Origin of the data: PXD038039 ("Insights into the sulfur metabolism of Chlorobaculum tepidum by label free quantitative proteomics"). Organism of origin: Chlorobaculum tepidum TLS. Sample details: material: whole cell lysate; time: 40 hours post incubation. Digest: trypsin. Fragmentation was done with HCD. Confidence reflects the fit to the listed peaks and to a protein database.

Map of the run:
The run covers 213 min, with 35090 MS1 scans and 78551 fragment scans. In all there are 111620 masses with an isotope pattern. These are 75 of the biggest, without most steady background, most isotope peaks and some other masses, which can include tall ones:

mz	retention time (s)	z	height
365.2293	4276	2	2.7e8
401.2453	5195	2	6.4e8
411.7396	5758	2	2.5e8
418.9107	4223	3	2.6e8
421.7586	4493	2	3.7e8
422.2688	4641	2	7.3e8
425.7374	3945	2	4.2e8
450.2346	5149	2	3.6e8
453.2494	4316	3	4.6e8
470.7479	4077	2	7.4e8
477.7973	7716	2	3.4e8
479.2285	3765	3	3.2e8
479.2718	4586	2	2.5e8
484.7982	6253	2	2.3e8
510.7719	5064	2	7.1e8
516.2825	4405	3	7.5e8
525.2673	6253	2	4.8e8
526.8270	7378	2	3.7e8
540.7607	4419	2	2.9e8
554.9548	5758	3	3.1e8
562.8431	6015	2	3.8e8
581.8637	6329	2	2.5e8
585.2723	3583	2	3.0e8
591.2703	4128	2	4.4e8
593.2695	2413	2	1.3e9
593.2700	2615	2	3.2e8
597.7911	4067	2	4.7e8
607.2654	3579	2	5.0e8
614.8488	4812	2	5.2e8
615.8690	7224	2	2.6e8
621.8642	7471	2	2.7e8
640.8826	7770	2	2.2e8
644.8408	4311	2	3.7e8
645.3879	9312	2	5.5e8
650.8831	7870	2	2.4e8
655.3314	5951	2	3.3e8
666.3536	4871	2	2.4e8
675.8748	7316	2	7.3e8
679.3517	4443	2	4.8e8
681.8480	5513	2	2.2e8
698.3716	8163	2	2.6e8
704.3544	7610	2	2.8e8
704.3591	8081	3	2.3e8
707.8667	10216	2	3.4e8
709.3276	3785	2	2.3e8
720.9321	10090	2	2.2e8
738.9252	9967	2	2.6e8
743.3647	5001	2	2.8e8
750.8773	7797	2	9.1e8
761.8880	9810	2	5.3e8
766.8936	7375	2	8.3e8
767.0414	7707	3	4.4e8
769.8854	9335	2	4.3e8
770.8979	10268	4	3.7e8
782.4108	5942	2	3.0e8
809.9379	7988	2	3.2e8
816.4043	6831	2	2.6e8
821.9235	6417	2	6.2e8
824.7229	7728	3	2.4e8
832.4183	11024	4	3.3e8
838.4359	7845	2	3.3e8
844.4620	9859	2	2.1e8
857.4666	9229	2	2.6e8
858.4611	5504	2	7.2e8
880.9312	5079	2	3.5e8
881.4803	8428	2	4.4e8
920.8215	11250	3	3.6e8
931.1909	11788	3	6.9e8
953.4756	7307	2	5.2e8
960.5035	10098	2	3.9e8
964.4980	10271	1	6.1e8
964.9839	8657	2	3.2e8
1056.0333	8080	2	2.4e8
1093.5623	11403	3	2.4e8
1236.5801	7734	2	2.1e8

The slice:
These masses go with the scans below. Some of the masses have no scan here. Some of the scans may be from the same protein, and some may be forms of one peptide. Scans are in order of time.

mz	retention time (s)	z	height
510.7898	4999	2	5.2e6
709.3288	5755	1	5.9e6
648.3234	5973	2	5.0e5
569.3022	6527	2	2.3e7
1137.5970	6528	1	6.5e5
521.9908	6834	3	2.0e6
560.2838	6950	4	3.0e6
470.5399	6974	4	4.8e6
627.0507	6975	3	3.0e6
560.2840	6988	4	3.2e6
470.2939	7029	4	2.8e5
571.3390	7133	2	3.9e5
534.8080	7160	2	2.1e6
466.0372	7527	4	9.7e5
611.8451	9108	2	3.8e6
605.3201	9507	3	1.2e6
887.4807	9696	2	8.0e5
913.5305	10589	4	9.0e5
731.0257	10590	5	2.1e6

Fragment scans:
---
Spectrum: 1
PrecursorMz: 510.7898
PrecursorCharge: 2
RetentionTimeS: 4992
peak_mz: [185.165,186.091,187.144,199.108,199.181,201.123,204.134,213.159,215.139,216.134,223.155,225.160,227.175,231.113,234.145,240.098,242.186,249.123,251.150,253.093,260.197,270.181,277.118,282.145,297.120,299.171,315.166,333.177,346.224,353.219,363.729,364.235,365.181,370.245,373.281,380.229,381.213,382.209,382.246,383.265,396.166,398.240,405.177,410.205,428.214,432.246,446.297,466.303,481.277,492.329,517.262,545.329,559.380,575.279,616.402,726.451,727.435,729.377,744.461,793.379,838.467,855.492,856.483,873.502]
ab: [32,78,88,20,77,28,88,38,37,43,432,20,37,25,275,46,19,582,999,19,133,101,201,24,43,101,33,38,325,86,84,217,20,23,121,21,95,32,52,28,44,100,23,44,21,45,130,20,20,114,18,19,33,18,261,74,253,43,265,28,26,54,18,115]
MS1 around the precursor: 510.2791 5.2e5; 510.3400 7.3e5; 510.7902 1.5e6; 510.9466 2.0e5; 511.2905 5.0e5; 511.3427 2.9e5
Ions assigned: y2 234.145; y4 446.297; y5 559.380; y6 616.402; y7 744.461; y8 873.502; b2 277.118; b3 405.177; b5 575.279; y2-H2O 216.134; y4-NH3^2 215.139; y7-H2O 726.451; y7-NH3 727.435; y7-H2O^2 363.729; y8-H2O 855.492; y8-NH3 856.483; a2 249.123; int(GLV) 270.181; int(QGL) 299.171; int(GLVI) 383.265; int(QGLV) 398.240; int(EQGL) 428.214
Best hit: FEQGLVISK (99%)

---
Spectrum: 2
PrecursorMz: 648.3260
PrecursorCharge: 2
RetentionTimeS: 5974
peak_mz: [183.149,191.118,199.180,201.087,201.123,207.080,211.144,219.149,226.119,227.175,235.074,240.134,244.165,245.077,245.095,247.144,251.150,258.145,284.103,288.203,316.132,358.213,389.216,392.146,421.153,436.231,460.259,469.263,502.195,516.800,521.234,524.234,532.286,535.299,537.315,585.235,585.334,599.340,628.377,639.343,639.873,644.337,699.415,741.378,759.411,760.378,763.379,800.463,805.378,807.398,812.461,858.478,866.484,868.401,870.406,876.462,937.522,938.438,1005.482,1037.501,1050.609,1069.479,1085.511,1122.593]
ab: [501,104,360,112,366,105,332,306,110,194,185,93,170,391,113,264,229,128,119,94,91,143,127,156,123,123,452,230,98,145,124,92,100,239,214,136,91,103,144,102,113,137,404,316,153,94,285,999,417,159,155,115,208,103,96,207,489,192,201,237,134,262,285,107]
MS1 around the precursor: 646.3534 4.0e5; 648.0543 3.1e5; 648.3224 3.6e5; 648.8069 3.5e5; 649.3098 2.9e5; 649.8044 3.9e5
Ions assigned: y2 244.165; y6 644.337; y7 807.398; y8 938.438; y9 1085.511; b2 211.144; b3 358.213; a2 183.149
Best hit: PLFMYTNGQPK (75%)

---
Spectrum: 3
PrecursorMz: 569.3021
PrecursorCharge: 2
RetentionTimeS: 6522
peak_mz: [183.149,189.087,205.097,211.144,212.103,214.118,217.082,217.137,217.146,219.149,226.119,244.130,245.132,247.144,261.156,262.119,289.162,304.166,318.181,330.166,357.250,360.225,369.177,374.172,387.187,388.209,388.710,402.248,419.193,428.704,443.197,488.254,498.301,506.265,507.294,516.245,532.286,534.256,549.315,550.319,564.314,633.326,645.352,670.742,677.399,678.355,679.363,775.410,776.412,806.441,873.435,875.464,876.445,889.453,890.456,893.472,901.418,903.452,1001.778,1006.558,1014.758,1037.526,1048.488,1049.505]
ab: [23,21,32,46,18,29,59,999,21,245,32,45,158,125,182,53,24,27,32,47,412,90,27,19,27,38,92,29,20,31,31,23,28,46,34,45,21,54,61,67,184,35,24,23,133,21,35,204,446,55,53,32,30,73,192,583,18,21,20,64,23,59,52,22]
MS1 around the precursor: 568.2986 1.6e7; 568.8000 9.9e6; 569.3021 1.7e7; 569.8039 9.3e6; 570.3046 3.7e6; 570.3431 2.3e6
Ions assigned: y2 261.156; y3 360.225; y4 507.294; y5 564.314; y6 677.399; y7 806.441; y8 893.472; y9 1006.558; b2 245.132; y2-NH3 244.130; y8-H2O 875.464; y8-NH3 876.445; b4-H2O 443.197; a2 217.137; a3 304.166; int(SE-CO) 189.087; int(GF) 205.097; int(VN) 214.118; int(SE) 217.082; int(LGF) 318.181; int(ISE) 330.166; int(SELG) 387.187
Best hit: MISELGFVNK (99%)
Further peaks fit a co-eluting peptide: VFNPEFLNR (2+), giving b2 247.144; y2 289.162; y3 402.248; y4 549.315; y5 678.355; y6 775.410; y7 889.453

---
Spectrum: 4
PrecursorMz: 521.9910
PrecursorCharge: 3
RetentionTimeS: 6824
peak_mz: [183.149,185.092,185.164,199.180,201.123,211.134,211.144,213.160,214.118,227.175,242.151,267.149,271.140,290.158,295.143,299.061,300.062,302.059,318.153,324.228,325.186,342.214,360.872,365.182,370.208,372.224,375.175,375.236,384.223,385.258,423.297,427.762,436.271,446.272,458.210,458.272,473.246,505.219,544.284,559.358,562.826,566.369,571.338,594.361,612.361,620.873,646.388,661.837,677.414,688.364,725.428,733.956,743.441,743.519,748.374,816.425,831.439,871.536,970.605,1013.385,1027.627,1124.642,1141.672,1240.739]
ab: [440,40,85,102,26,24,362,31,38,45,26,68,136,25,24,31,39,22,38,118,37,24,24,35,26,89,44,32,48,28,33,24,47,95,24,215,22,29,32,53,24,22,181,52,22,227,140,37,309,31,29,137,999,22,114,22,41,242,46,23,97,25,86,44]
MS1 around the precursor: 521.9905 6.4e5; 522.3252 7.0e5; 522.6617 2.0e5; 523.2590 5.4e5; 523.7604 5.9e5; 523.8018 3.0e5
Ions assigned: y3 375.236; y4 446.272; y5 559.358; y6 646.388; y7 743.441; y7^2 372.224; y8 871.536; y8^2 436.271; y9 970.605; y10 1027.627; y11 1141.672; y11^2 571.338; y12 1240.739; y12^2 620.873; y13^2 677.414; y14^2 733.956; b2 211.144; b3 324.228; b4 423.297; b6 594.361; y7-H2O 725.428; y8-NH3^2 427.762; y11-NH3 1124.642; y11-NH3^2 562.826; y12-NH3^2 612.361; a2 183.149; a6 566.369; int(PS) 185.092; int(IV-CO) 185.164; int(LI-CO) 199.180; int(SI) 201.123; int(IV) 213.160; int(VN) 214.118; int(LI) 227.175; int(VNG) 271.140; int(VNGV) 370.208; int(IVNG) 384.223
Best hit: PLIVNGVKPSIATVR (99%)

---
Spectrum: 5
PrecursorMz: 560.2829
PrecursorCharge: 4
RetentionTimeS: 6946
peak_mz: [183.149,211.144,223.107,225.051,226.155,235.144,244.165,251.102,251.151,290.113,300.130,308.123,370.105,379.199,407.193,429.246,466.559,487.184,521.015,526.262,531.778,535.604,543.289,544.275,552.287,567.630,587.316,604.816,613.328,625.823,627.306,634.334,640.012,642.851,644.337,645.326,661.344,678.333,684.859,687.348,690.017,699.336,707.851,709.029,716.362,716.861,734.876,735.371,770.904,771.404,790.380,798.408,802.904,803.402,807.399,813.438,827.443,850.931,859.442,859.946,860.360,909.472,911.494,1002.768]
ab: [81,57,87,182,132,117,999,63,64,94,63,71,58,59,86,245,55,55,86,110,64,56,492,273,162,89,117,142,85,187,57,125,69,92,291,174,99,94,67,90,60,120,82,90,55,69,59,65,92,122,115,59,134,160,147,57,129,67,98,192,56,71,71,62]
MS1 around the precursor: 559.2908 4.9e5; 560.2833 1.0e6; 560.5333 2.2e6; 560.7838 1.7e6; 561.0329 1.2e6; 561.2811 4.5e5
Ions assigned: y2 244.165; y4 429.246; y5 543.289; y6 644.337; y7 807.399; y13^2 802.904; y13^3 535.604; y14^2 859.442; b11^2 642.851; b12^2 716.362; y2-H2O 226.155; y5-NH3 526.262; y6-NH3 627.306; y7-NH3 790.380; y13-CH4SO^2 770.904; y14-CH4SO^2 827.443; y14-NH3^2 850.931; b8-H2O 909.472; b11-NH3^2 634.334; b12-NH3^2 707.851; int(PL-CO) 183.149; int(PL) 211.144; int(SY-CO) 223.107; int(SY) 251.102; int(LH) 251.151; int(GSY-H2O) 290.113; int(NGQ) 300.130; int(GSY) 308.123; int(GSYV) 407.193; b12^2+i 716.861; y13-CH4SO^2+i 771.404; y13^2+i 803.402; y14^2+i 859.946
Best hit: NGSYVLHRPLFM[Oxidation]YTNGQPK (90%)

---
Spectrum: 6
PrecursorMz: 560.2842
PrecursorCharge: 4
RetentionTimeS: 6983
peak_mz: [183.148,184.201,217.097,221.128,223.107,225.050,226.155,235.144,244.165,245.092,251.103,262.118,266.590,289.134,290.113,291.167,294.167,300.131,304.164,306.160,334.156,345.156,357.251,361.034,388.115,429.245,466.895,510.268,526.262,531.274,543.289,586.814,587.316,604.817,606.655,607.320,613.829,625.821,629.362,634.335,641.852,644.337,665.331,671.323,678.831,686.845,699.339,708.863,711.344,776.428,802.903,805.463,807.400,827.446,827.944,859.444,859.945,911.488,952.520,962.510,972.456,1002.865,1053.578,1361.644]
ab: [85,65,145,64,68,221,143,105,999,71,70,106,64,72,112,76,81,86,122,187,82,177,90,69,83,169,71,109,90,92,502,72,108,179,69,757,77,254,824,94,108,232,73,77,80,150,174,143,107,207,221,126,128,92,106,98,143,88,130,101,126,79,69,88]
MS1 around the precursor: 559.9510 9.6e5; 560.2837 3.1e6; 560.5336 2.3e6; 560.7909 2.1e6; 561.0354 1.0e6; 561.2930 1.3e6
Same precursor as scan 5. The peaks in common include that scan's y2, y4, y5, y6, y7, y13^2 and y14^2.
Ions assigned: y2 244.165; y4 429.245; y5 543.289; y6 644.337; y7 807.400; y13^2 802.903; y14^2 859.444; y2-H2O 226.155; y5-NH3 526.262; y14-CH4SO^2 827.446; b11-NH3^2 634.335; int(NGQ) 300.131; y14-CH4SO^2+i 827.944; y14^2+i 859.945
Best hit: NGSYVLHRPLFM[Oxidation]YTNGQPK (90%)

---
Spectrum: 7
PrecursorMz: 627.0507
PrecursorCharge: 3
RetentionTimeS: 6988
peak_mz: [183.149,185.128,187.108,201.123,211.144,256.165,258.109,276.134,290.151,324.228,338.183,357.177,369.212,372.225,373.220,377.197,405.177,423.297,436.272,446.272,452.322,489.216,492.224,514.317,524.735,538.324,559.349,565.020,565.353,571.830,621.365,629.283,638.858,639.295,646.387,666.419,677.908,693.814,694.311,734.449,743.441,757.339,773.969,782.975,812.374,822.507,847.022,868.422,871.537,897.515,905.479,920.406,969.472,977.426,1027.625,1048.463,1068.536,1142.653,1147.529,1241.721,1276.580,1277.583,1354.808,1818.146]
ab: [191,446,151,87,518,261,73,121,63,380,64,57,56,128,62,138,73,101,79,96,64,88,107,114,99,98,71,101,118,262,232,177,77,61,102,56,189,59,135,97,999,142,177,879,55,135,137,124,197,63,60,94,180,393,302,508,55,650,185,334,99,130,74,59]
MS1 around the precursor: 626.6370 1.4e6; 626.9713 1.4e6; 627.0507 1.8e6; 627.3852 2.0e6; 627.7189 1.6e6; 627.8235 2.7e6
Compared with scan 4, this peptide measures about 315.18 Da heavier. Shared peaks include that scan's y4, y6, y7, y7^2, y8, y8^2 and y10.
Ions assigned: y4 446.272; y6 646.387; y7 743.441; y7^2 372.225; y8 871.537; y8^2 436.272; y10 1027.625; y10^2 514.317; y11 1142.653; y11^2 571.830; y12 1241.721; y12^2 621.365; y13 1354.808; y13^2 677.908; y14^2 734.449; y15^2 782.975; y16^2 847.022; y16^3 565.020; b2 187.108; y15-H2O^2 773.969; int(PL-CO) 183.149; int(IA) 185.128; int(SI) 201.123; int(PL) 211.144; int(PLI) 324.228; int(PSIA) 369.212; int(PLIV) 423.297; int(KPLI) 452.322; int(PLIVN[Deamidated]) 538.324; y16^3+i 565.353
Best hit: SVKPLIVN[Deamidated]GVKPSIATVR (99%)

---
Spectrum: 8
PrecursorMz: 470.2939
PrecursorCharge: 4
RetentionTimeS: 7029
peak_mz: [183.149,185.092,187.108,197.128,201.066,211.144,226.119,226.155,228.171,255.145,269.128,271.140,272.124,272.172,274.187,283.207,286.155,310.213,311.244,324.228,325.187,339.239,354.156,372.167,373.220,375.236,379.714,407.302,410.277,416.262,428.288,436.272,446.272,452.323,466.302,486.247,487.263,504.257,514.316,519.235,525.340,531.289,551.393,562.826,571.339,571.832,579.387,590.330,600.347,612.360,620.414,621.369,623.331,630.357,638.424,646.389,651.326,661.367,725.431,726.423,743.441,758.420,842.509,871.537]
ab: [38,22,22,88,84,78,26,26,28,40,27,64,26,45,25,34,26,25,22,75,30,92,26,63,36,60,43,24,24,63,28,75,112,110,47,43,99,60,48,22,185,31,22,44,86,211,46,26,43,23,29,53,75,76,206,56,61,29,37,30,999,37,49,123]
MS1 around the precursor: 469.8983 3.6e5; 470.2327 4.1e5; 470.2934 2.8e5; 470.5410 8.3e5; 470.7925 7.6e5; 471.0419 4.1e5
Against scan 7, the neutral mass is about 0.98 Da lighter. Shared peaks include that scan's b2, y4, y6, y7, y8, y8^2 and y10^2. Shifted by that mass, divided by the ion's charge: scan 7's y11^2 to 571.339.
Ions assigned: y2 274.187; y3 375.236; y4 446.272; y6 646.389; y7 743.441; y8 871.537; y8^2 436.272; y10^2 514.316; y11^2 571.339; b2 187.108; b5 525.340; b6 638.424; y7-H2O 725.431; y11-NH3^2 562.826; y12-NH3^2 612.360; b6-H2O 620.414; int(PL-CO) 183.149; int(PS) 185.092; int(PL) 211.144; int(KP) 226.155; int(VK) 228.171; int(VNG) 271.140; int(PLI) 324.228; int(KPL) 339.239; int(KPLI) 452.323
Best hit: SVKPLIVNGVKPSIATVR (99%)

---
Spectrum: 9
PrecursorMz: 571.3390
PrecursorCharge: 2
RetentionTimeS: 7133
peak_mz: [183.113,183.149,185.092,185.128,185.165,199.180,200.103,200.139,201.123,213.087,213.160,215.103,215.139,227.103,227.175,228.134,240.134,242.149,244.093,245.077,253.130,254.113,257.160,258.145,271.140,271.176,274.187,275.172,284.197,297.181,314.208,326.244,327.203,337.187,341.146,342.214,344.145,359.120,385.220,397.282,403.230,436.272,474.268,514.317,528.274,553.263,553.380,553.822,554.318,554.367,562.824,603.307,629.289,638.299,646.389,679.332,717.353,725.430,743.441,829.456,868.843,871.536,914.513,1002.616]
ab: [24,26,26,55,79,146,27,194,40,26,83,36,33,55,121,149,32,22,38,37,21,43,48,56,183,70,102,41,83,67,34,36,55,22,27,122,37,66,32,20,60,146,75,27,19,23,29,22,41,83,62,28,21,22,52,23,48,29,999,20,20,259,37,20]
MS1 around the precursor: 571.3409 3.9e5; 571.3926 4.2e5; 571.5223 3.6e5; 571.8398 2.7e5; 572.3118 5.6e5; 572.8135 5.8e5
Compared with scan 4, the neutral mass is about 422.29 Da lighter. Recurring here: scan 4's y6, y7, y8 and y8^2.
Ions assigned: y2 274.187; y6 646.389; y7 743.441; y8 871.536; y8^2 436.272; y10^2 514.317; b3 271.140; y2-NH3 257.160; y5-H2O^2 271.176; y7-H2O 725.430; b3-H2O 253.130; b3-NH3 254.113; b5-NH3^2 240.134; precursor-NH3^2 562.824; int(SI-H2O) 183.113; int(PS) 185.092; int(IA) 185.128; int(SI) 201.123
Best hit: NGVKPSIATVR (99%)

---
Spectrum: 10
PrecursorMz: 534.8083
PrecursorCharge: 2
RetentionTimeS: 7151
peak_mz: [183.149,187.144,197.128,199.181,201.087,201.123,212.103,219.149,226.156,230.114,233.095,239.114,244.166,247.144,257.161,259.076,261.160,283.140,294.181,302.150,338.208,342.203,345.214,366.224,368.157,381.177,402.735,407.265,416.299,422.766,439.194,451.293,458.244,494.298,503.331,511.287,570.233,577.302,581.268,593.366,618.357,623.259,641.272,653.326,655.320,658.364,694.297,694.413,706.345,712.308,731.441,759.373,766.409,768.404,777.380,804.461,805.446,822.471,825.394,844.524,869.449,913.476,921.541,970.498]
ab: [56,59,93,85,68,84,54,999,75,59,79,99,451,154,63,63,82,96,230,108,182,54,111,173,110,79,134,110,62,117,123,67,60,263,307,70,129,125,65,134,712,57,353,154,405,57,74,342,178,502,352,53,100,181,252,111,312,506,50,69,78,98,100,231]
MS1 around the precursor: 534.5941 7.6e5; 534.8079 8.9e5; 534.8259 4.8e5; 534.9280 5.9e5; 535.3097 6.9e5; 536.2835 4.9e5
Ions assigned: y2 294.181; y3 407.265; y4 494.298; y5 593.366; y6 694.413; y7 822.471; y8 921.541; b2 247.144; y7-H2O 804.461; y7-NH3 805.446; y7-H2O^2 402.735; b4-H2O 458.244; a2 219.149
Best hit: FVQTVSLFK (99%)
Further peaks fit a co-eluting peptide: THEAMAALAETMTPK (3+), giving b2 239.114; y2 244.166; y3 345.214; b3 368.157; b4 439.194; b5 570.233; y5 577.302; b6 641.272; y6 706.345; b7 712.308; y7 777.380; b8 825.394

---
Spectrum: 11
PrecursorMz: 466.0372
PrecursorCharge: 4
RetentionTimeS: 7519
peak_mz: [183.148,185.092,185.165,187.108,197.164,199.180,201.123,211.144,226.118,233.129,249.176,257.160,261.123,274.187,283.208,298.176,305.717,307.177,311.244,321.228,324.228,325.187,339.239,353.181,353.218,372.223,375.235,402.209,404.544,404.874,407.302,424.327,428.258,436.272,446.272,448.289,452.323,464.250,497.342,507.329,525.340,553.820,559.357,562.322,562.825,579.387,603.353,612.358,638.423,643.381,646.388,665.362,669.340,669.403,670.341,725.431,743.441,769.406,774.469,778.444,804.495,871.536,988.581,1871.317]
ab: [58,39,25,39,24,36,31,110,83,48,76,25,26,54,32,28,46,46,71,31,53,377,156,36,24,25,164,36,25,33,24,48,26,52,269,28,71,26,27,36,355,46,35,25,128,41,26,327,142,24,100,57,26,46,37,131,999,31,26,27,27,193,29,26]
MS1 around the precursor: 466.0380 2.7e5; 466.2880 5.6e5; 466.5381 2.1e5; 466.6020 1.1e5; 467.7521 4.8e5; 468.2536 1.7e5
Compared with scan 8, the neutral mass is about 17.03 Da lighter. The peaks in common include that scan's b6, y2, y3, y4, y6, y7, y8 and y8^2. Shifted by that mass, divided by the ion's charge: that scan's y11^2 to 562.825.
Ions assigned: y2 274.187; y3 375.235; y4 446.272; y5 559.357; y6 646.388; y7 743.441; y7^2 372.223; y8 871.536; y8^2 436.272; y11^2 562.825; y12^2 612.358; b2 187.108; b5 525.340; b6 638.423; y2-NH3 257.160; y4-H2O 428.258; y11-H2O^2 553.820; y12-H2O^2 603.353; b3-NH3 298.176; b5-H2O 507.329; b13-NH3^2 643.381; a5 497.342; int(PL-CO) 183.148; int(PS) 185.092; int(SI) 201.123; int(PL) 211.144; int(PLI) 324.228; int(KPL) 339.239; int(VN[Ammonia-loss]GV) 353.181; int(KPLI) 452.323
Best hit: SVKPLIVN[Ammonia-loss]GVKPSIATVR (70%)

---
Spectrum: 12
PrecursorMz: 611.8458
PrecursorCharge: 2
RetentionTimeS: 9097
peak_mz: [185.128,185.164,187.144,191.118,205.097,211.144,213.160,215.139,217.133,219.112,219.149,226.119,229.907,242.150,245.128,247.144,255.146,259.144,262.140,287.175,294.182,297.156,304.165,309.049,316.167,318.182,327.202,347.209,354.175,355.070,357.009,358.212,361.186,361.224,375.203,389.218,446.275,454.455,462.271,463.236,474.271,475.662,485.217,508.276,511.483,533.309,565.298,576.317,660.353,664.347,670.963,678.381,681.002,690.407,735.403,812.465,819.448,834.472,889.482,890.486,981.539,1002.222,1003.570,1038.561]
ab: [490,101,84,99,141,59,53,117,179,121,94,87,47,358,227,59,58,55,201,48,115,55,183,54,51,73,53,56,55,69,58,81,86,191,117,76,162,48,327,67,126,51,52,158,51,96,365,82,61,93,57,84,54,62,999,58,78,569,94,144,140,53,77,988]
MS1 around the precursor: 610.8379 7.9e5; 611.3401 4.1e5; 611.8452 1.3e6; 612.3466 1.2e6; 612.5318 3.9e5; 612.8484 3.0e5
Ions assigned: y2 262.140; y4 508.276; y5 565.298; y6 678.381; y7 735.403; y8 834.472; y9 981.539; y10 1038.561; b2 185.128; b3 242.150; b4 389.218; a4 361.224; int(GF) 205.097; int(FV-CO) 219.149; int(FV) 247.144; int(GFV) 304.165; int(IGF) 318.182; int(VGLG) 327.202; int(GFVG) 361.186; int(GLGF) 375.203
Best hit: AIGFVGLGFVDK (99%)

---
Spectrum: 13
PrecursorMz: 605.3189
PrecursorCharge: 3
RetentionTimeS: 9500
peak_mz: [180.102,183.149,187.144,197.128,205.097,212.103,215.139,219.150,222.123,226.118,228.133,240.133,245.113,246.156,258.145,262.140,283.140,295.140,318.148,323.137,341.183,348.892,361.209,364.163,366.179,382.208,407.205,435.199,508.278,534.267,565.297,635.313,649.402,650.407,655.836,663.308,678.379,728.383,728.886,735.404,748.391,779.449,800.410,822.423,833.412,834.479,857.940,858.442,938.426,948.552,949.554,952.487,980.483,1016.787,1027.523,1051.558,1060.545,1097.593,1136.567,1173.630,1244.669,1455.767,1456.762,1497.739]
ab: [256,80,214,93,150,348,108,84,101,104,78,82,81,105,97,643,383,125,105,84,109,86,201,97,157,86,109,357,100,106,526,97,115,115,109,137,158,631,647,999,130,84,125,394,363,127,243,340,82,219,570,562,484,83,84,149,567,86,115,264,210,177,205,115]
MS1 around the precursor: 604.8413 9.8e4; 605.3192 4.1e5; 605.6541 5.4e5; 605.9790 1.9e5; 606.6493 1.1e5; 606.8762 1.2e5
Ions assigned: none made
Best hit: no peptide assigned

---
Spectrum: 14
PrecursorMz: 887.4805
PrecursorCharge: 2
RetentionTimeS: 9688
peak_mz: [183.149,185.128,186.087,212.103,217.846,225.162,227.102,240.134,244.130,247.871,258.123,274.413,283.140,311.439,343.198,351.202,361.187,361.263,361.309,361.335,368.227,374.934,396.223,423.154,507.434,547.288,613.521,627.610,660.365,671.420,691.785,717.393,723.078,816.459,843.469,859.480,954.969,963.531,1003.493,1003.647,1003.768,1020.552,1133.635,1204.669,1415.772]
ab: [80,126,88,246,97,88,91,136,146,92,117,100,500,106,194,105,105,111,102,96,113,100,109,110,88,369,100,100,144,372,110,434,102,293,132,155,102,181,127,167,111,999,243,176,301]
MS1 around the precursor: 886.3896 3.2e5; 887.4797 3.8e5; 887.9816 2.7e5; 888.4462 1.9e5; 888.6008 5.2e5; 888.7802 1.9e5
Ions assigned: y2 244.130; y3 343.198; y5 547.288; y6 660.365; y7 717.393; y8 816.459; y9 963.531; y10 1020.552; y11 1133.635; y12 1204.669; y14 1415.772; y2-NH3 227.102; b3-H2O 240.134; int(AI) 185.128; int(NA) 186.087; int(PN) 212.103; int(PNA) 283.140; int(GFVG) 361.187; int(PNAI) 396.223
Best hit: VASTPNAIGFVGLGFVD[Dehydrated]K (90%)

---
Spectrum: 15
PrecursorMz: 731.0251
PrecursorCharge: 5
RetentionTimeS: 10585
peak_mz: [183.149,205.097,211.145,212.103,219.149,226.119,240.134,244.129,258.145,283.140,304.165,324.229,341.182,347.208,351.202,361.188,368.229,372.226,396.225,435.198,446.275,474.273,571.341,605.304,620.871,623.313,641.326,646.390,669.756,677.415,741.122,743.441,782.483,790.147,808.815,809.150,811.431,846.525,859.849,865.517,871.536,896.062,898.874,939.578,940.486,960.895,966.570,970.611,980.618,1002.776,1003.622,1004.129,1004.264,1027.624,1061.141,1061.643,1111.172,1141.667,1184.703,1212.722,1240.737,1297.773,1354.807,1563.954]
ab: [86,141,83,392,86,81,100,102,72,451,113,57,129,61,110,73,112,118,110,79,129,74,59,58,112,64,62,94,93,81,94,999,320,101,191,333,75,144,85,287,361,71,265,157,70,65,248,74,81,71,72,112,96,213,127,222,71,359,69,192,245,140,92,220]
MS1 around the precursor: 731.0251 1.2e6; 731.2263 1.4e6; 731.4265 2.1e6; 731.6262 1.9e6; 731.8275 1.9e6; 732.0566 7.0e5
Relative to scan 8, this peptide measures about 1772.94 Da heavier. Recurring here: that scan's y4, y6, y7, y8 and y11^2.
Ions assigned: y4 446.275; y6 646.390; y7 743.441; y7^2 372.226; y8 871.536; y9 970.611; y10 1027.624; y11 1141.667; y11^2 571.341; y12 1240.737; y12^2 620.871; y13^2 677.415; y15 1563.954; y15^2 782.483; y16^2 846.525; y17^2 896.062; y18^2 939.578; y19^2 1003.622; y20^2 1061.141; y23^2 1212.722; y23^3 808.815; y25^2 1297.773; y25^3 865.517; y28^3 966.570; y29^3 1004.264; b3 258.145; b7 641.326; b9 811.431; b3-H2O 240.134; b4-H2O 341.182; b7-H2O 623.313; b10-H2O 940.486; int(PL-CO) 183.149; int(GF) 205.097; int(PL) 211.145; int(PN) 212.103; int(DK) 244.129; int(PNA) 283.140; int(GFV) 304.165; int(PLI) 324.229; int(GFVG) 361.188; int(PNAI) 396.225; y23^3+i 809.150; y19^2+i 1004.129; y20^2+i 1061.643
Best hit: VASTPNAIGFVGLGFVDKSVKPLIVNGVKPSIATVR (99%)

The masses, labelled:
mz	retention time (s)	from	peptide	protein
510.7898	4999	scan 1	FEQGLVISK	Membrane protein, putative (Q8KF44)
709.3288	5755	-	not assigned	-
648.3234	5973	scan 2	PLFMYTNGQPK (uncertain)	Phosphate-binding protein (Q8KDZ9), if the peptide is right
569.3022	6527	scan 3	MISELGFVNK	Phosphate-binding protein (Q8KDZ9)
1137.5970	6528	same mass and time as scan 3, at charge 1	MISELGFVNK	Phosphate-binding protein (Q8KDZ9)
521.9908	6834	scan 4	PLIVNGVKPSIATVR	Phosphate-binding protein (Q8KDZ9)
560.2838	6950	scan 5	NGSYVLHRPLFM[Oxidation]YTNGQPK	Phosphate-binding protein (Q8KDZ9)
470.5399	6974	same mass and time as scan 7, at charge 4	SVKPLIVN[Deamidated]GVKPSIATVR	Phosphate-binding protein (Q8KDZ9)
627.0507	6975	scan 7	SVKPLIVN[Deamidated]GVKPSIATVR	Phosphate-binding protein (Q8KDZ9)
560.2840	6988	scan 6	NGSYVLHRPLFM[Oxidation]YTNGQPK	Phosphate-binding protein (Q8KDZ9)
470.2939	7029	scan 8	SVKPLIVNGVKPSIATVR	Phosphate-binding protein (Q8KDZ9)
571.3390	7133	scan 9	NGVKPSIATVR	Phosphate-binding protein (Q8KDZ9)
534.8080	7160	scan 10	FVQTVSLFK	Membrane protein, putative (Q8KF44)
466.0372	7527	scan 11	SVKPLIVN[Ammonia-loss]GVKPSIATVR (uncertain)	Phosphate-binding protein (Q8KDZ9), if the peptide is right
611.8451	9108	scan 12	AIGFVGLGFVDK	Phosphate-binding protein (Q8KDZ9)
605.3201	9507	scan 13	not assigned	-
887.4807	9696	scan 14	VASTPNAIGFVGLGFVD[Dehydrated]K	Phosphate-binding protein (Q8KDZ9)
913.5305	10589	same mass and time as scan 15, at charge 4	VASTPNAIGFVGLGFVDKSVKPLIVNGVKPSIATVR	Phosphate-binding protein (Q8KDZ9)
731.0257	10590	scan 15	VASTPNAIGFVGLGFVDKSVKPLIVNGVKPSIATVR	Phosphate-binding protein (Q8KDZ9)

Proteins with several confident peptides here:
- Scans 1 and 10: 2 peptides of Membrane protein, putative (CT0488, Q8KF44). These scans cover residues 258-266 and 315-323 of its 441 residues.
- Scans 3, 4, 5, 6, 7, 8, 9, 12, 14 and 15: 8 peptides of Phosphate-binding protein (CT0895, Q8KDZ9). These scans cover residues 189-243 and 261-270 of its 270 residues. Scans 2 and 11 may belong here too.